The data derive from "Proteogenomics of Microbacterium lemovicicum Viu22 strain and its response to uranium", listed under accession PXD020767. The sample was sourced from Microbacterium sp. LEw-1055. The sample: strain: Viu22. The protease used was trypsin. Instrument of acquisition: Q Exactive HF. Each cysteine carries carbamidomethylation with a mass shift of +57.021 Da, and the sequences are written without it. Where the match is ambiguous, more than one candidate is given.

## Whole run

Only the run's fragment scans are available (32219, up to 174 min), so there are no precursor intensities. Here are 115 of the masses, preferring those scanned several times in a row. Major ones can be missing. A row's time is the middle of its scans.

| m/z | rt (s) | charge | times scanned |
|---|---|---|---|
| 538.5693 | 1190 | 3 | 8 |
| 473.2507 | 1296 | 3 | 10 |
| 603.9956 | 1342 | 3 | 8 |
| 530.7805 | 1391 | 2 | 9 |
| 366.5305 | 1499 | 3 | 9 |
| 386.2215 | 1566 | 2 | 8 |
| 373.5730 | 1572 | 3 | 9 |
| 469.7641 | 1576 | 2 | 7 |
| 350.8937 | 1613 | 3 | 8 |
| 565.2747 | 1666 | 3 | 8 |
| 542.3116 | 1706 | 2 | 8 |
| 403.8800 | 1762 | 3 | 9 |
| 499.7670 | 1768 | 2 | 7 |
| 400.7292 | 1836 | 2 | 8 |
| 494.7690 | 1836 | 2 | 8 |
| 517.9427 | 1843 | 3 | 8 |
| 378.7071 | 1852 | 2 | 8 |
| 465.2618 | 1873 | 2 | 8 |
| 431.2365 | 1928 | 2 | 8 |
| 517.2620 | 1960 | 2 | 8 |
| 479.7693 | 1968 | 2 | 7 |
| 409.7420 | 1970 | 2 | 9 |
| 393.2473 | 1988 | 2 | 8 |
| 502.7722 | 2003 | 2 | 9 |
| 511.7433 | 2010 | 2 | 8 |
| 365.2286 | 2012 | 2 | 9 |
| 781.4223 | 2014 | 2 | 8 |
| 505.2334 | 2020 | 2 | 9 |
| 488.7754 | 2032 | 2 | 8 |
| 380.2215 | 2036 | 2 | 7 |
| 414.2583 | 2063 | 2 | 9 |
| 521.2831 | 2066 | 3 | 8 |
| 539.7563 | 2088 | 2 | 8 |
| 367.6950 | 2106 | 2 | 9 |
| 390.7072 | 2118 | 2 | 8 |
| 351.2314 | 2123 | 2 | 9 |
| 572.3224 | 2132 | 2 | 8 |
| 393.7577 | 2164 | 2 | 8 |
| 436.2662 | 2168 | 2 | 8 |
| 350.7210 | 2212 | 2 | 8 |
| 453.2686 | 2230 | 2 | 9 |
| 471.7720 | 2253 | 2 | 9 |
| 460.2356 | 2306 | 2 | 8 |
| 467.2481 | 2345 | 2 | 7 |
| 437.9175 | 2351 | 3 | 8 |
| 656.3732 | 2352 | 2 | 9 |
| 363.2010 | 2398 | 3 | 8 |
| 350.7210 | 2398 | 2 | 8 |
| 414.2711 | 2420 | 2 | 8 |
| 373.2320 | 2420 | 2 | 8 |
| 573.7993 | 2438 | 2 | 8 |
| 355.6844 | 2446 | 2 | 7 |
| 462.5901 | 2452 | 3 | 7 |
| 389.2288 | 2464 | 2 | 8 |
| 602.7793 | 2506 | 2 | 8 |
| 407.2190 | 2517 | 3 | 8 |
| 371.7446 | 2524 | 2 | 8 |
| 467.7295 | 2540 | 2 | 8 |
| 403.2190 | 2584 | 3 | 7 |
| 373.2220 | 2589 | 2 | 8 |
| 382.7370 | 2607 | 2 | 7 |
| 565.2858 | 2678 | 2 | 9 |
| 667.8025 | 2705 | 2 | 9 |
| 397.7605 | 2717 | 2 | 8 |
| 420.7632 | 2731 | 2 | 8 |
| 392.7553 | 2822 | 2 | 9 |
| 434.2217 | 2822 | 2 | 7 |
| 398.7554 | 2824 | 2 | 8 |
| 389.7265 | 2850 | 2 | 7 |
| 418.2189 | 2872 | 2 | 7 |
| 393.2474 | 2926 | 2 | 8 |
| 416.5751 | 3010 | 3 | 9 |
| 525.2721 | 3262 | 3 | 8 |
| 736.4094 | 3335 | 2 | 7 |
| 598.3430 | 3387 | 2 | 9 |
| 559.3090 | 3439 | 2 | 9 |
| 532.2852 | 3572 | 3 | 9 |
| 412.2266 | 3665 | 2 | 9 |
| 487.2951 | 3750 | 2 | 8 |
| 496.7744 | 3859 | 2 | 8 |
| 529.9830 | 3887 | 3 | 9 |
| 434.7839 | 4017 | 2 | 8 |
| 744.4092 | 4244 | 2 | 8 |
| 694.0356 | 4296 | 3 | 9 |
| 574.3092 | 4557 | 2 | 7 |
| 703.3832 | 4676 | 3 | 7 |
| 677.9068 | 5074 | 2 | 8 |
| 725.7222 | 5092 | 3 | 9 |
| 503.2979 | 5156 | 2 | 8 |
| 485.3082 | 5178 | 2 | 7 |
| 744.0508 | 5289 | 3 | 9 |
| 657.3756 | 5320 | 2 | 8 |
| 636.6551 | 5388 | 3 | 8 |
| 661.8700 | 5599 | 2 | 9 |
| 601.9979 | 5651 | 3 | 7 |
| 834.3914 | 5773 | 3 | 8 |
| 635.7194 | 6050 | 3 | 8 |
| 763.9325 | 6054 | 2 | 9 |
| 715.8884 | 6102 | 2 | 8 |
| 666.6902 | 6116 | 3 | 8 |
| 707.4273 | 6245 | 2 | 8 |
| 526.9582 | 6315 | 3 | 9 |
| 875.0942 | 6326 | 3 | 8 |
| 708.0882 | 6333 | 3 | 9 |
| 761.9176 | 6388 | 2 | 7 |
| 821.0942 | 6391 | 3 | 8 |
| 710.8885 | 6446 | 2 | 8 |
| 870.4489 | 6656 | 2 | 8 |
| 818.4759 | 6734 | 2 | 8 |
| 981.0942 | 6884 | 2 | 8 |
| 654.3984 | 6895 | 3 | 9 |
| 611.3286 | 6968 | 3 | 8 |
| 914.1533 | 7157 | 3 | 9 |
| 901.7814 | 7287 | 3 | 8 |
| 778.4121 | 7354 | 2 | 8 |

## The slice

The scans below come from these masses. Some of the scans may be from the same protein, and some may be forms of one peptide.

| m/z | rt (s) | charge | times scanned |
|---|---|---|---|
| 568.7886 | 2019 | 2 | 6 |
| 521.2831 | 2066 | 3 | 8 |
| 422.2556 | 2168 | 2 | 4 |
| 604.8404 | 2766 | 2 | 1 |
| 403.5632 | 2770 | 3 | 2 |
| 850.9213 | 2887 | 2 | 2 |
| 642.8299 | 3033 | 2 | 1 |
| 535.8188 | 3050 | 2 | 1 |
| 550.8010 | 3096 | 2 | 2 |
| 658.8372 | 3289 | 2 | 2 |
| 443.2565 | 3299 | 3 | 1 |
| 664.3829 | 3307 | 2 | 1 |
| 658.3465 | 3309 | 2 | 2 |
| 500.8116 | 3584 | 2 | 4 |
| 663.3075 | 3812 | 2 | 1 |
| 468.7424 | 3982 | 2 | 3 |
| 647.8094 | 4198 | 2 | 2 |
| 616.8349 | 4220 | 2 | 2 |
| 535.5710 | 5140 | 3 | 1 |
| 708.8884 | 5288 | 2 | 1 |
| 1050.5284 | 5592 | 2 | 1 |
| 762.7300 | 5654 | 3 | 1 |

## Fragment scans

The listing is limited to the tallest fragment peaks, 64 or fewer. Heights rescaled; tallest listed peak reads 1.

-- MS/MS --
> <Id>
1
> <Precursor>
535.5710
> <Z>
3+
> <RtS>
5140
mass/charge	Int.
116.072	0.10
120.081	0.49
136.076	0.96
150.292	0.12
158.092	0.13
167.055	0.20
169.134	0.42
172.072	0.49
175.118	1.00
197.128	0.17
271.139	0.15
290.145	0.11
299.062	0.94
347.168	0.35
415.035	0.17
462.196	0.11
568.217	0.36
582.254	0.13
Explained peaks: 175.118 is y1; 290.145 is y2; 347.168 is y3; 462.196 is y4; 568.217 is b4; 158.092 is y1-NH3; 136.076 is imm(Y)
Match: DWHEVLAEYDGDR
Est. probability: 90%

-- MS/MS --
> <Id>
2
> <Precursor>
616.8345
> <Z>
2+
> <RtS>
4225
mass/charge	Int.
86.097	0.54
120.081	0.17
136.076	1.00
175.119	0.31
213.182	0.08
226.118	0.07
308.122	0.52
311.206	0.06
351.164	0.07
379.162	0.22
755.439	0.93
Explained peaks: 175.119 is y1; 755.439 is y7; 308.122 is b3; 379.162 is b4; 351.164 is a4; 226.118 is int(PAG); 86.097 is imm(L/I); 136.076 is imm(Y)
Match: SGYAVPAGILER
Est. probability: 90%

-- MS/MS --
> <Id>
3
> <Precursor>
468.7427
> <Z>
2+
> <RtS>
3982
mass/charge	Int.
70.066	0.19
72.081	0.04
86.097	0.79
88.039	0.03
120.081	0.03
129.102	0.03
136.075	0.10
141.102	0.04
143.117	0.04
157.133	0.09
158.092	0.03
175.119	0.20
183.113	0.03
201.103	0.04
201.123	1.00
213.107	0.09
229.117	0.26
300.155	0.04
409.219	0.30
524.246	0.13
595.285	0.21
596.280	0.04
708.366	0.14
Explained peaks: 175.119 is y1; 409.219 is y3; 524.246 is y4; 595.285 is y5; 708.366 is y6; 229.117 is b2; 158.092 is y1-NH3; 88.039 is a1; 201.123 is a2; 300.155 is int(LAD); 86.097 is imm(L/I); 136.075 is imm(Y)
Match: DLLADYAR
Est. probability: 99%

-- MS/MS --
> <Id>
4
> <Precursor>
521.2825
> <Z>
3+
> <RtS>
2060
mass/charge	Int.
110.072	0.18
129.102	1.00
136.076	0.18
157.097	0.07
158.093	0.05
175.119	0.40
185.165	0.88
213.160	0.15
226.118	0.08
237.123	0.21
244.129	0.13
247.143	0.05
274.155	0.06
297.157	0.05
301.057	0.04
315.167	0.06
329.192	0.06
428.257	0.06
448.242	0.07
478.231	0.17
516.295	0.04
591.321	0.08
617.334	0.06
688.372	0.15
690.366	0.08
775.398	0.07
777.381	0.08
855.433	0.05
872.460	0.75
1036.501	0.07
Explained peaks: 175.119 is y1; 329.192 is y3; 428.257 is y4; 591.321 is y5; 688.372 is y6; 775.398 is y7; 872.460 is y8; 448.242 is b4; 690.366 is b6; 617.334 is b11++; 158.093 is y1-NH3; 855.433 is y8-NH3; 110.072 is imm(H); 136.076 is imm(Y)
Match: RHPGIEPSPYVPGR
Est. probability: 90%
Not ruled out: VLADKYPSATNVQR (5%)

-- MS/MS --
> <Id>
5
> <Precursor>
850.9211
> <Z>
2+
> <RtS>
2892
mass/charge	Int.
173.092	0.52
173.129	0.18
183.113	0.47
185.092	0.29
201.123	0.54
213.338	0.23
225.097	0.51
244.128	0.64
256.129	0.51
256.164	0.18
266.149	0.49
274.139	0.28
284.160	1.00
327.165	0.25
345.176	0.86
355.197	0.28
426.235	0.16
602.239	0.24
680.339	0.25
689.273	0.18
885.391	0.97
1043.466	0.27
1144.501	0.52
Explained peaks: 602.239 is y5; 689.273 is y6; 885.391 is y8; 1043.466 is y10; 1144.501 is y11; 201.123 is b2; 183.113 is b2-H2O; 284.160 is b3-H2O; 355.197 is b4-H2O; 426.235 is b5-H2O; 173.129 is a2; 173.092 is int(TA); 225.097 is int(SH); 244.128 is int(TAA); 256.129 is int(GTP); 256.164 is int(AAL); 274.139 is int(TTA); 345.176 is int(TTAA)
Match: VTTAALTGTPVSHTTED
Est. probability: 90%

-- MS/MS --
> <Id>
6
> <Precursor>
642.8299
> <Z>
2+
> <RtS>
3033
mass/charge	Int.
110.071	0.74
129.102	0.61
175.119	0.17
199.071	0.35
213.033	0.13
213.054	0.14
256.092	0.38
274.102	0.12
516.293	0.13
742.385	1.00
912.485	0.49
Explained peaks: 175.119 is y1; 516.293 is y5; 742.385 is y7; 912.485 is y9; 274.102 is b3; 199.071 is b2-H2O; 256.092 is b3-H2O
Match: DTGVGLPEGQVGR
Est. probability: 90%
From: histidine kinase (MTE01_03870, A0A4Y3QH12, Microbacterium testaceum)

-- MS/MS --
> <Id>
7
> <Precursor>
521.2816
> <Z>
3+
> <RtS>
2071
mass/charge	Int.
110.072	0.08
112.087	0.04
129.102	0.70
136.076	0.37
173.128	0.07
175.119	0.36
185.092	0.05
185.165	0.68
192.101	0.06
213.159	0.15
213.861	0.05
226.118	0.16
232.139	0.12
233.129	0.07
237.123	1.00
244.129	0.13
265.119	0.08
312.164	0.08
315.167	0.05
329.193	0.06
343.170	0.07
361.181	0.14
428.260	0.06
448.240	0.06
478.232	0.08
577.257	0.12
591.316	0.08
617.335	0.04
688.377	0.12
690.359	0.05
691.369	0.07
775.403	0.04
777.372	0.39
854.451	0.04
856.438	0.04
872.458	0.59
The same precursor as scan 4 and at about the same time. Recurring here: scan 4's b6, y1, y3, y4, y5, y6, y7 and y8.
Explained peaks: 175.119 is y1; 232.139 is y2; 329.193 is y3; 428.260 is y4; 591.316 is y5; 688.377 is y6; 775.403 is y7; 872.458 is y8; 448.240 is b4; 690.359 is b6; 312.164 is y3-NH3; 854.451 is y8-H2O; 856.438 is b8-H2O; 110.072 is imm(H); 112.087 is imm(R-NH3); 136.076 is imm(Y)
Match: RHPGIEPSPYVPGR
Est. probability: 99%

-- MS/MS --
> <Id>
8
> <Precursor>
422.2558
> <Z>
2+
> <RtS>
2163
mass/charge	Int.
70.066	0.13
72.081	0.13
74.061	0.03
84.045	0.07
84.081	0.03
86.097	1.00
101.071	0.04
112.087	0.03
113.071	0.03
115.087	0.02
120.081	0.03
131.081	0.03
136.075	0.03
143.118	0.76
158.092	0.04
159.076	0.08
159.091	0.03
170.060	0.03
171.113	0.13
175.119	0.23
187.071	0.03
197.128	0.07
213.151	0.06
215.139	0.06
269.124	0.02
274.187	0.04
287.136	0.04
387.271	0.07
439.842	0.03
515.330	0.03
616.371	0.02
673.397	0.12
Explained peaks: 175.119 is y1; 274.187 is y2; 387.271 is y3; 515.330 is y4; 616.371 is y5; 673.397 is y6; 171.113 is b2; 158.092 is y1-NH3; 143.118 is a2; 131.081 is int(GT-CO); 159.076 is int(GT); 269.124 is int(GTQ-H2O); 287.136 is int(GTQ); 72.081 is imm(V); 74.061 is imm(T); 84.045 is imm(Q-NH3); 86.097 is imm(L/I); 101.071 is imm(Q); 112.087 is imm(R-NH3)
Match: GLGTQIVR
Est. probability: 99%
From: histidine kinase (MTE01_03870, A0A4Y3QH12, Microbacterium testaceum)

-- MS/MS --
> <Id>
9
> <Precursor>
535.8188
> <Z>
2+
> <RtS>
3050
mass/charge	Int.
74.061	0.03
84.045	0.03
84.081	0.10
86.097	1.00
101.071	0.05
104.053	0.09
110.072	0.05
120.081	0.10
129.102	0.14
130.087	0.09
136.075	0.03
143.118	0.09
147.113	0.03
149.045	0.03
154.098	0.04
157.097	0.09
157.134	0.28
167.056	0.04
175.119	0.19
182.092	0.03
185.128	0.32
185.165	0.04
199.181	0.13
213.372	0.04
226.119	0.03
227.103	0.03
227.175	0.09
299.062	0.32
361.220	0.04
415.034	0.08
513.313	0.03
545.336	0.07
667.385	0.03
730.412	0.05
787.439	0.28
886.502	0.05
Explained peaks: 175.119 is y1; 361.220 is y3; 545.336 is y5; 730.412 is y7; 787.439 is y8; 886.502 is y9; 185.128 is b2; 157.134 is a2; 129.102 is int(VG-CO); 157.097 is int(VG); 84.045 is imm(Q-NH3); 86.097 is imm(L/I); 101.071 is imm(Q)
Match: LAVGGQAISVR
Est. probability: 99%

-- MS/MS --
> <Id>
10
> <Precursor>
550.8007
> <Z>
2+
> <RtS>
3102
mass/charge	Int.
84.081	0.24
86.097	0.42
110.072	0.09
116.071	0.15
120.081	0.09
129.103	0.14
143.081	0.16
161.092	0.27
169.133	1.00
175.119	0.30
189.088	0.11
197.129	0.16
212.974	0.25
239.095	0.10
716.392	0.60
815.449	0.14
Explained peaks: 175.119 is y1; 716.392 is y6; 815.449 is y7; 189.088 is b2; 161.092 is a2; 169.133 is int(PV-CO); 197.129 is int(PV); 86.097 is imm(L/I)
Match: STPVEAVIER
Est. probability: 90%

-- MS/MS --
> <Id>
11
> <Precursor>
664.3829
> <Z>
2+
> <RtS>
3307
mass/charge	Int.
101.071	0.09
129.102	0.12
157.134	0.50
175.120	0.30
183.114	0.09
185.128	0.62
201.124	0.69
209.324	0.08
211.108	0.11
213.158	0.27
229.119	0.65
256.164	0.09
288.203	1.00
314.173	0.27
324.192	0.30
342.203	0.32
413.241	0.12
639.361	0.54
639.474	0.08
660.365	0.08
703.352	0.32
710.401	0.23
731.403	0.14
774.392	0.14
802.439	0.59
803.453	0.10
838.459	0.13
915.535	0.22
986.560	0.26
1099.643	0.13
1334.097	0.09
Explained peaks: 175.120 is y1; 288.203 is y2; 660.365 is y5; 731.403 is y6; 802.439 is y7; 915.535 is y8; 986.560 is y9; 1099.643 is y10; 229.119 is b2; 342.203 is b3; 413.241 is b4; 211.108 is b2-H2O; 324.192 is b3-H2O; 201.124 is a2; 157.134 is int(IA-CO); 185.128 is int(IA); 213.158 is int(VI); 256.164 is int(ALA)
Match: EVIALAAEKDLR
Est. probability: 99%

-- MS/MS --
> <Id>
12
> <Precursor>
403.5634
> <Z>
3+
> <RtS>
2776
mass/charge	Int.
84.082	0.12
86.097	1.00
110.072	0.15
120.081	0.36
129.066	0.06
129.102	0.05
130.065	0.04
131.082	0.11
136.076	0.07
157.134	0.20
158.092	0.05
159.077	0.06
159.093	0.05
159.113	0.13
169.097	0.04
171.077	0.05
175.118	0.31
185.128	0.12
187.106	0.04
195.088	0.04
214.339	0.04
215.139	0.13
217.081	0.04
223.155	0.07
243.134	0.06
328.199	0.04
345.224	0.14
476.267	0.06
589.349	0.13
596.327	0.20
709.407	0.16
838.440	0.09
Explained peaks: 175.118 is y1; 345.224 is y3; 596.327 is y6; 709.407 is y7; 838.440 is y8; 476.267 is y9++; 187.106 is b2; 158.092 is y1-NH3; 328.199 is y3-NH3; 169.097 is b2-H2O; 159.113 is a2; 131.082 is int(SA-CO); 157.134 is int(AL-CO); 159.077 is int(SA); 185.128 is int(AL); 195.088 is int(GH); 215.139 is int(LE-CO); 243.134 is int(LE); 86.097 is imm(L/I); 110.072 is imm(H)
Match: VSALELGGHGIR
Est. probability: 99%

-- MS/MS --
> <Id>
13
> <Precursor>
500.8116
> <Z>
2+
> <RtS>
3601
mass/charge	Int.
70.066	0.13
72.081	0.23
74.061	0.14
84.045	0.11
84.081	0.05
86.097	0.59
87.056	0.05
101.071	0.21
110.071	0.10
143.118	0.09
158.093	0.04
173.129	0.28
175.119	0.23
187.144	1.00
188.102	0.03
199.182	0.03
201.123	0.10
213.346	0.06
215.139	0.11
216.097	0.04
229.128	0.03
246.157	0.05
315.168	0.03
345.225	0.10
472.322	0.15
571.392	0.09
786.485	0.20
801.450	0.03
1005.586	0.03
Explained peaks: 175.119 is y1; 246.157 is y2; 472.322 is y4; 571.392 is y5; 786.485 is y7; 215.139 is b2; 158.093 is y1-NH3; 229.128 is y2-NH3; 74.061 is a1; 187.144 is a2; 173.129 is int(TV-CO); 188.102 is int(NT-CO); 201.123 is int(TV); 216.097 is int(NT); 315.168 is int(NTV); 72.081 is imm(V); 86.097 is imm(L/I); 87.056 is imm(N)
Match: TLNTVLLAR
Est. probability: 99%

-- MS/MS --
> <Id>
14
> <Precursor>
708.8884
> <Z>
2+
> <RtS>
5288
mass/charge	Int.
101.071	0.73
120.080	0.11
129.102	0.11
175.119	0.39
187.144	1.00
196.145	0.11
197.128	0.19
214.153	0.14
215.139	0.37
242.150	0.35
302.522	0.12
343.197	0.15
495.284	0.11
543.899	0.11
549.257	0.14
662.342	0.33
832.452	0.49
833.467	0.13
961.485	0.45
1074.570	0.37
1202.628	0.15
Explained peaks: 175.119 is y1; 549.257 is y5; 662.342 is y6; 832.452 is y8; 961.485 is y9; 1074.570 is y10; 1202.628 is y11; 215.139 is b2; 343.197 is b3; 197.128 is b2-H2O; 187.144 is a2; 214.153 is int(LQ-CO); 242.150 is int(LQ); 101.071 is imm(Q)
Match: TLQLEGLLTEGSR
Est. probability: 99%

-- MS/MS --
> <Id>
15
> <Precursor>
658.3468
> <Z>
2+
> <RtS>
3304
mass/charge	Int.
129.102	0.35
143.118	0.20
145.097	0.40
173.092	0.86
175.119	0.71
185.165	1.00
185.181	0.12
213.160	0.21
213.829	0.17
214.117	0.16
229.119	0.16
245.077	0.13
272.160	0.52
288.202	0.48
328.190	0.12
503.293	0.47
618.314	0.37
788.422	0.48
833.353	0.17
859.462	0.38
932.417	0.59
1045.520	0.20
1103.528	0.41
Explained peaks: 175.119 is y1; 503.293 is y5; 618.314 is y6; 788.422 is y8; 859.462 is y9; 1103.528 is y11; 213.160 is b2; 328.190 is b3; 185.165 is a2; 229.119 is int(LD); 245.077 is int(DE)
Match: VLDEAGIDASAVR
Est. probability: 99%

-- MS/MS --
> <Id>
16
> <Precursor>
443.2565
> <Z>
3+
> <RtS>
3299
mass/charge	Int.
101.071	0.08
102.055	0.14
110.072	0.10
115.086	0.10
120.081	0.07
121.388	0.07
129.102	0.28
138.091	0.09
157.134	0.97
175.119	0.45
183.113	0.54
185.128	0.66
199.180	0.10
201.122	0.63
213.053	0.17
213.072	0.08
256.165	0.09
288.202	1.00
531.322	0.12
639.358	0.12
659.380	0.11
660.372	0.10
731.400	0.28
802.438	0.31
The same neutral mass as scan 11, at another charge and at about the same time. The peaks in common include scan 11's y1, y2, y5, y6 and y7.
Explained peaks: 175.119 is y1; 288.202 is y2; 531.322 is y4; 660.372 is y5; 731.400 is y6; 802.438 is y7; 102.055 is a1; 201.122 is a2; 157.134 is int(IA-CO); 185.128 is int(IA); 256.165 is int(ALA)
Match: EVIALAAEKDLR
Est. probability: 99%

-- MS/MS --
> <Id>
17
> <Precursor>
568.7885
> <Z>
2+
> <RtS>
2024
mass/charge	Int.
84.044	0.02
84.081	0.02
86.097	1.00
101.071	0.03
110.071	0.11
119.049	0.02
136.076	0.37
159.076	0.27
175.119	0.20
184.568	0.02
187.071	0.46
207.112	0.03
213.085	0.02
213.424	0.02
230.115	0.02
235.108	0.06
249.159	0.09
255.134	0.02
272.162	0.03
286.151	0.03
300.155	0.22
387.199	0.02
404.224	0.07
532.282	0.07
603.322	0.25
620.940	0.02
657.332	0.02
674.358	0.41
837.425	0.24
Explained peaks: 175.119 is y1; 404.224 is y3; 532.282 is y4; 603.322 is y5; 674.358 is y6; 837.425 is y7; 187.071 is b2; 300.155 is b3; 286.151 is y2-NH3; 387.199 is y3-NH3; 657.332 is y6-NH3; 159.076 is a2; 272.162 is a3; 207.112 is int(YA-CO); 230.115 is int(QT); 235.108 is int(YA); 84.044 is imm(Q-NH3); 86.097 is imm(L/I); 101.071 is imm(Q); 136.076 is imm(Y)
Match: DALYAAQTQR
Est. probability: 99%
From: Fumarate hydratase class II (aspA, A0A147F4C5, Microbacterium testaceum)

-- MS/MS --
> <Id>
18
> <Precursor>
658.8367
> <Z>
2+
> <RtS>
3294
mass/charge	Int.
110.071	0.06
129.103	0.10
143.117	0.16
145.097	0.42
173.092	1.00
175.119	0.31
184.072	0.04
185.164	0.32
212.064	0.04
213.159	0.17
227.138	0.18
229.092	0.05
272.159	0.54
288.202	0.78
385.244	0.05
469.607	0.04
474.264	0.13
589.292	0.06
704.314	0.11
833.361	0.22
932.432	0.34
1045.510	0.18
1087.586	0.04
Explained peaks: 175.119 is y1; 288.202 is y2; 474.264 is y4; 589.292 is y5; 704.314 is y6; 833.361 is y7; 932.432 is y8; 1045.510 is y9; 173.092 is b2; 272.159 is b3; 385.244 is b4; 145.097 is a2; 185.164 is int(VI-CO); 213.159 is int(VI)
Match: TAVIVEDDADLR
Est. probability: 99%

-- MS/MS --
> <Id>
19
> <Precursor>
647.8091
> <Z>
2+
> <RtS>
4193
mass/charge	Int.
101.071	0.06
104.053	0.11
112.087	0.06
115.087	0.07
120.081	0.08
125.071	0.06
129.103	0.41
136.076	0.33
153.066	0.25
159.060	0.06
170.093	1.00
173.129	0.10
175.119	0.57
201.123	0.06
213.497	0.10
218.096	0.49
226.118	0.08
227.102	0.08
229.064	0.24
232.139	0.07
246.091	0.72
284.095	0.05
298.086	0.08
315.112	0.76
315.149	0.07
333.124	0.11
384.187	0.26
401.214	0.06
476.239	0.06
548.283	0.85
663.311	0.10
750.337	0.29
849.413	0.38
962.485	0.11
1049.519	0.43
Explained peaks: 175.119 is y1; 401.214 is y3; 548.283 is y4; 663.311 is y5; 750.337 is y6; 849.413 is y7; 962.485 is y8; 1049.519 is y9; 246.091 is b2; 333.124 is b3; 384.187 is y3-NH3; 229.064 is b2-NH3; 315.112 is b3-H2O; 218.096 is a2; 173.129 is int(SI-CO); 201.123 is int(SI); 227.102 is int(PE); 104.053 is imm(M); 112.087 is imm(R-NH3); 120.081 is imm(F)
Match: NMSIVSDFPER
Est. probability: 99%

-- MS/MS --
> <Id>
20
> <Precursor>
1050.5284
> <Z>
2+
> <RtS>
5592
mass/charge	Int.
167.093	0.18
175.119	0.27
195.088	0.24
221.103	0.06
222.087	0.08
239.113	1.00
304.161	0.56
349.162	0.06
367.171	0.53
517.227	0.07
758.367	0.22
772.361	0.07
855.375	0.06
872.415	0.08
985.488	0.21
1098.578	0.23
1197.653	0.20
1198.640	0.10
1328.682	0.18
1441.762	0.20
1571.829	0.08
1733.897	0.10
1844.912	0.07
Explained peaks: 175.119 is y1; 304.161 is y2; 758.367 is y6; 872.415 is y7; 985.488 is y8; 1098.578 is y9; 1197.653 is y10; 1328.682 is y11; 1441.762 is y12; 1733.897 is y14; 239.113 is b2; 367.171 is b3; 772.361 is b6; 855.375 is y7-NH3; 1844.912 is y15-NH3; 221.103 is b2-H2O; 349.162 is b3-H2O
Match: THQYELMVILNPEIDER
Est. probability: 99%

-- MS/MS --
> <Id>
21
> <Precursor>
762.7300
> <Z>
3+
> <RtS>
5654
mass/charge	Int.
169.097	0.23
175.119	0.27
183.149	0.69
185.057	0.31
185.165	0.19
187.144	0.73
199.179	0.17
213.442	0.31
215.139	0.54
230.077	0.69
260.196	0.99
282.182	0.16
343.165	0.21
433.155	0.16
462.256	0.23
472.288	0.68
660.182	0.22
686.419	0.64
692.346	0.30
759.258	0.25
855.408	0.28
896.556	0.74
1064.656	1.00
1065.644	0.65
Explained peaks: 175.119 is y1; 472.288 is y4; 686.419 is y6; 896.556 is y8; 1064.656 is y10; 215.139 is b2; 187.144 is a2; 169.097 is int(AP); 282.182 is int(API)
Match: TLETTDMTDAAAPAPITLPISR with an M+1 precursor
Est. probability: 90%

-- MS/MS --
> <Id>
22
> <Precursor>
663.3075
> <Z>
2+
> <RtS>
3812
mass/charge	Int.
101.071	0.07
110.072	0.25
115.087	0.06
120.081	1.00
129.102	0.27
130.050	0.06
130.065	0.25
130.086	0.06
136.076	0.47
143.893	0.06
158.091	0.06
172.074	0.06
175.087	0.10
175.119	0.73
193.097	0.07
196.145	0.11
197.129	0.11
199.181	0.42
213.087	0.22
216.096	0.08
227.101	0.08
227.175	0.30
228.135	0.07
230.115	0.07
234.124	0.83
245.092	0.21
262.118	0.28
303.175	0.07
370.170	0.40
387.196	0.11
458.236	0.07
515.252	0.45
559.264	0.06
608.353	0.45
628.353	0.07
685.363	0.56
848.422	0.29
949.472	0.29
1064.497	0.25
Explained peaks: 175.119 is y1; 387.196 is y3; 458.236 is y4; 515.252 is y5; 685.363 is y7; 848.422 is y8; 949.472 is y9; 1064.497 is y10; 262.118 is b2; 158.091 is y1-NH3; 370.170 is y3-NH3; 245.092 is b2-NH3; 234.124 is a2; 213.087 is int(PD); 228.135 is int(GLG); 120.081 is imm(F); 136.076 is imm(Y)
Match: NFDTYGLGAPDR
Est. probability: 99%

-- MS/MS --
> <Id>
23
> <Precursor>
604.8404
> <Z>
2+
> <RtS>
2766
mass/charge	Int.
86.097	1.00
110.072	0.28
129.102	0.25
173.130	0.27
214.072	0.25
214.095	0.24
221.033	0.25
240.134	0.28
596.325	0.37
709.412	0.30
Explained peaks: 596.325 is y6; 709.412 is y7; 240.134 is b3-H2O; 86.097 is imm(L/I); 110.072 is imm(H)
Match: VSALELGGHGIR
Est. probability: 60%
Not ruled out: other (40%)

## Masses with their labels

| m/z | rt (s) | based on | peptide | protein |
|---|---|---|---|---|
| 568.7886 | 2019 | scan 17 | DALYAAQTQR | aspA |
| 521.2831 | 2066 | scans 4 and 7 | RHPGIEPSPYVPGR | - |
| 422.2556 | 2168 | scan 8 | GLGTQIVR | histidine kinase (A0A4Y3QH12) |
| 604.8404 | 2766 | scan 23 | VSALELGGHGIR (uncertain) | - |
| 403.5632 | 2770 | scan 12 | VSALELGGHGIR | - |
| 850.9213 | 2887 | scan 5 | VTTAALTGTPVSHTTED | - |
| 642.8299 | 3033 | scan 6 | DTGVGLPEGQVGR | histidine kinase (A0A4Y3QH12) |
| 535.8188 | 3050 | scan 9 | LAVGGQAISVR | - |
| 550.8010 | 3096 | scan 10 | STPVEAVIER | - |
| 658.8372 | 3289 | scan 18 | TAVIVEDDADLR | - |
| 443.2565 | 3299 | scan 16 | EVIALAAEKDLR | - |
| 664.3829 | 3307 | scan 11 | EVIALAAEKDLR | - |
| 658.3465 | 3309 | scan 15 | VLDEAGIDASAVR | - |
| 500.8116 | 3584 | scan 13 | TLNTVLLAR | - |
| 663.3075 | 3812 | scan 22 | NFDTYGLGAPDR | - |
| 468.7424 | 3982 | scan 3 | DLLADYAR | - |
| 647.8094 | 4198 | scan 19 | NMSIVSDFPER | - |
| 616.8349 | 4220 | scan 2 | SGYAVPAGILER | - |
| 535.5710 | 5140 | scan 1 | DWHEVLAEYDGDR | - |
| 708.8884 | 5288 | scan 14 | TLQLEGLLTEGSR | - |
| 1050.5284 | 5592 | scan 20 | THQYELMVILNPEIDER | - |
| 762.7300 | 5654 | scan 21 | TLETTDMTDAAAPAPITLPISR with an M+1 precursor | - |

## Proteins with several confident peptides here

- Scans 6 and 8: 2 peptides of histidine kinase (MTE01_03870, A0A4Y3QH12, Microbacterium testaceum). These scans cover residues 441-461 of its 498 residues.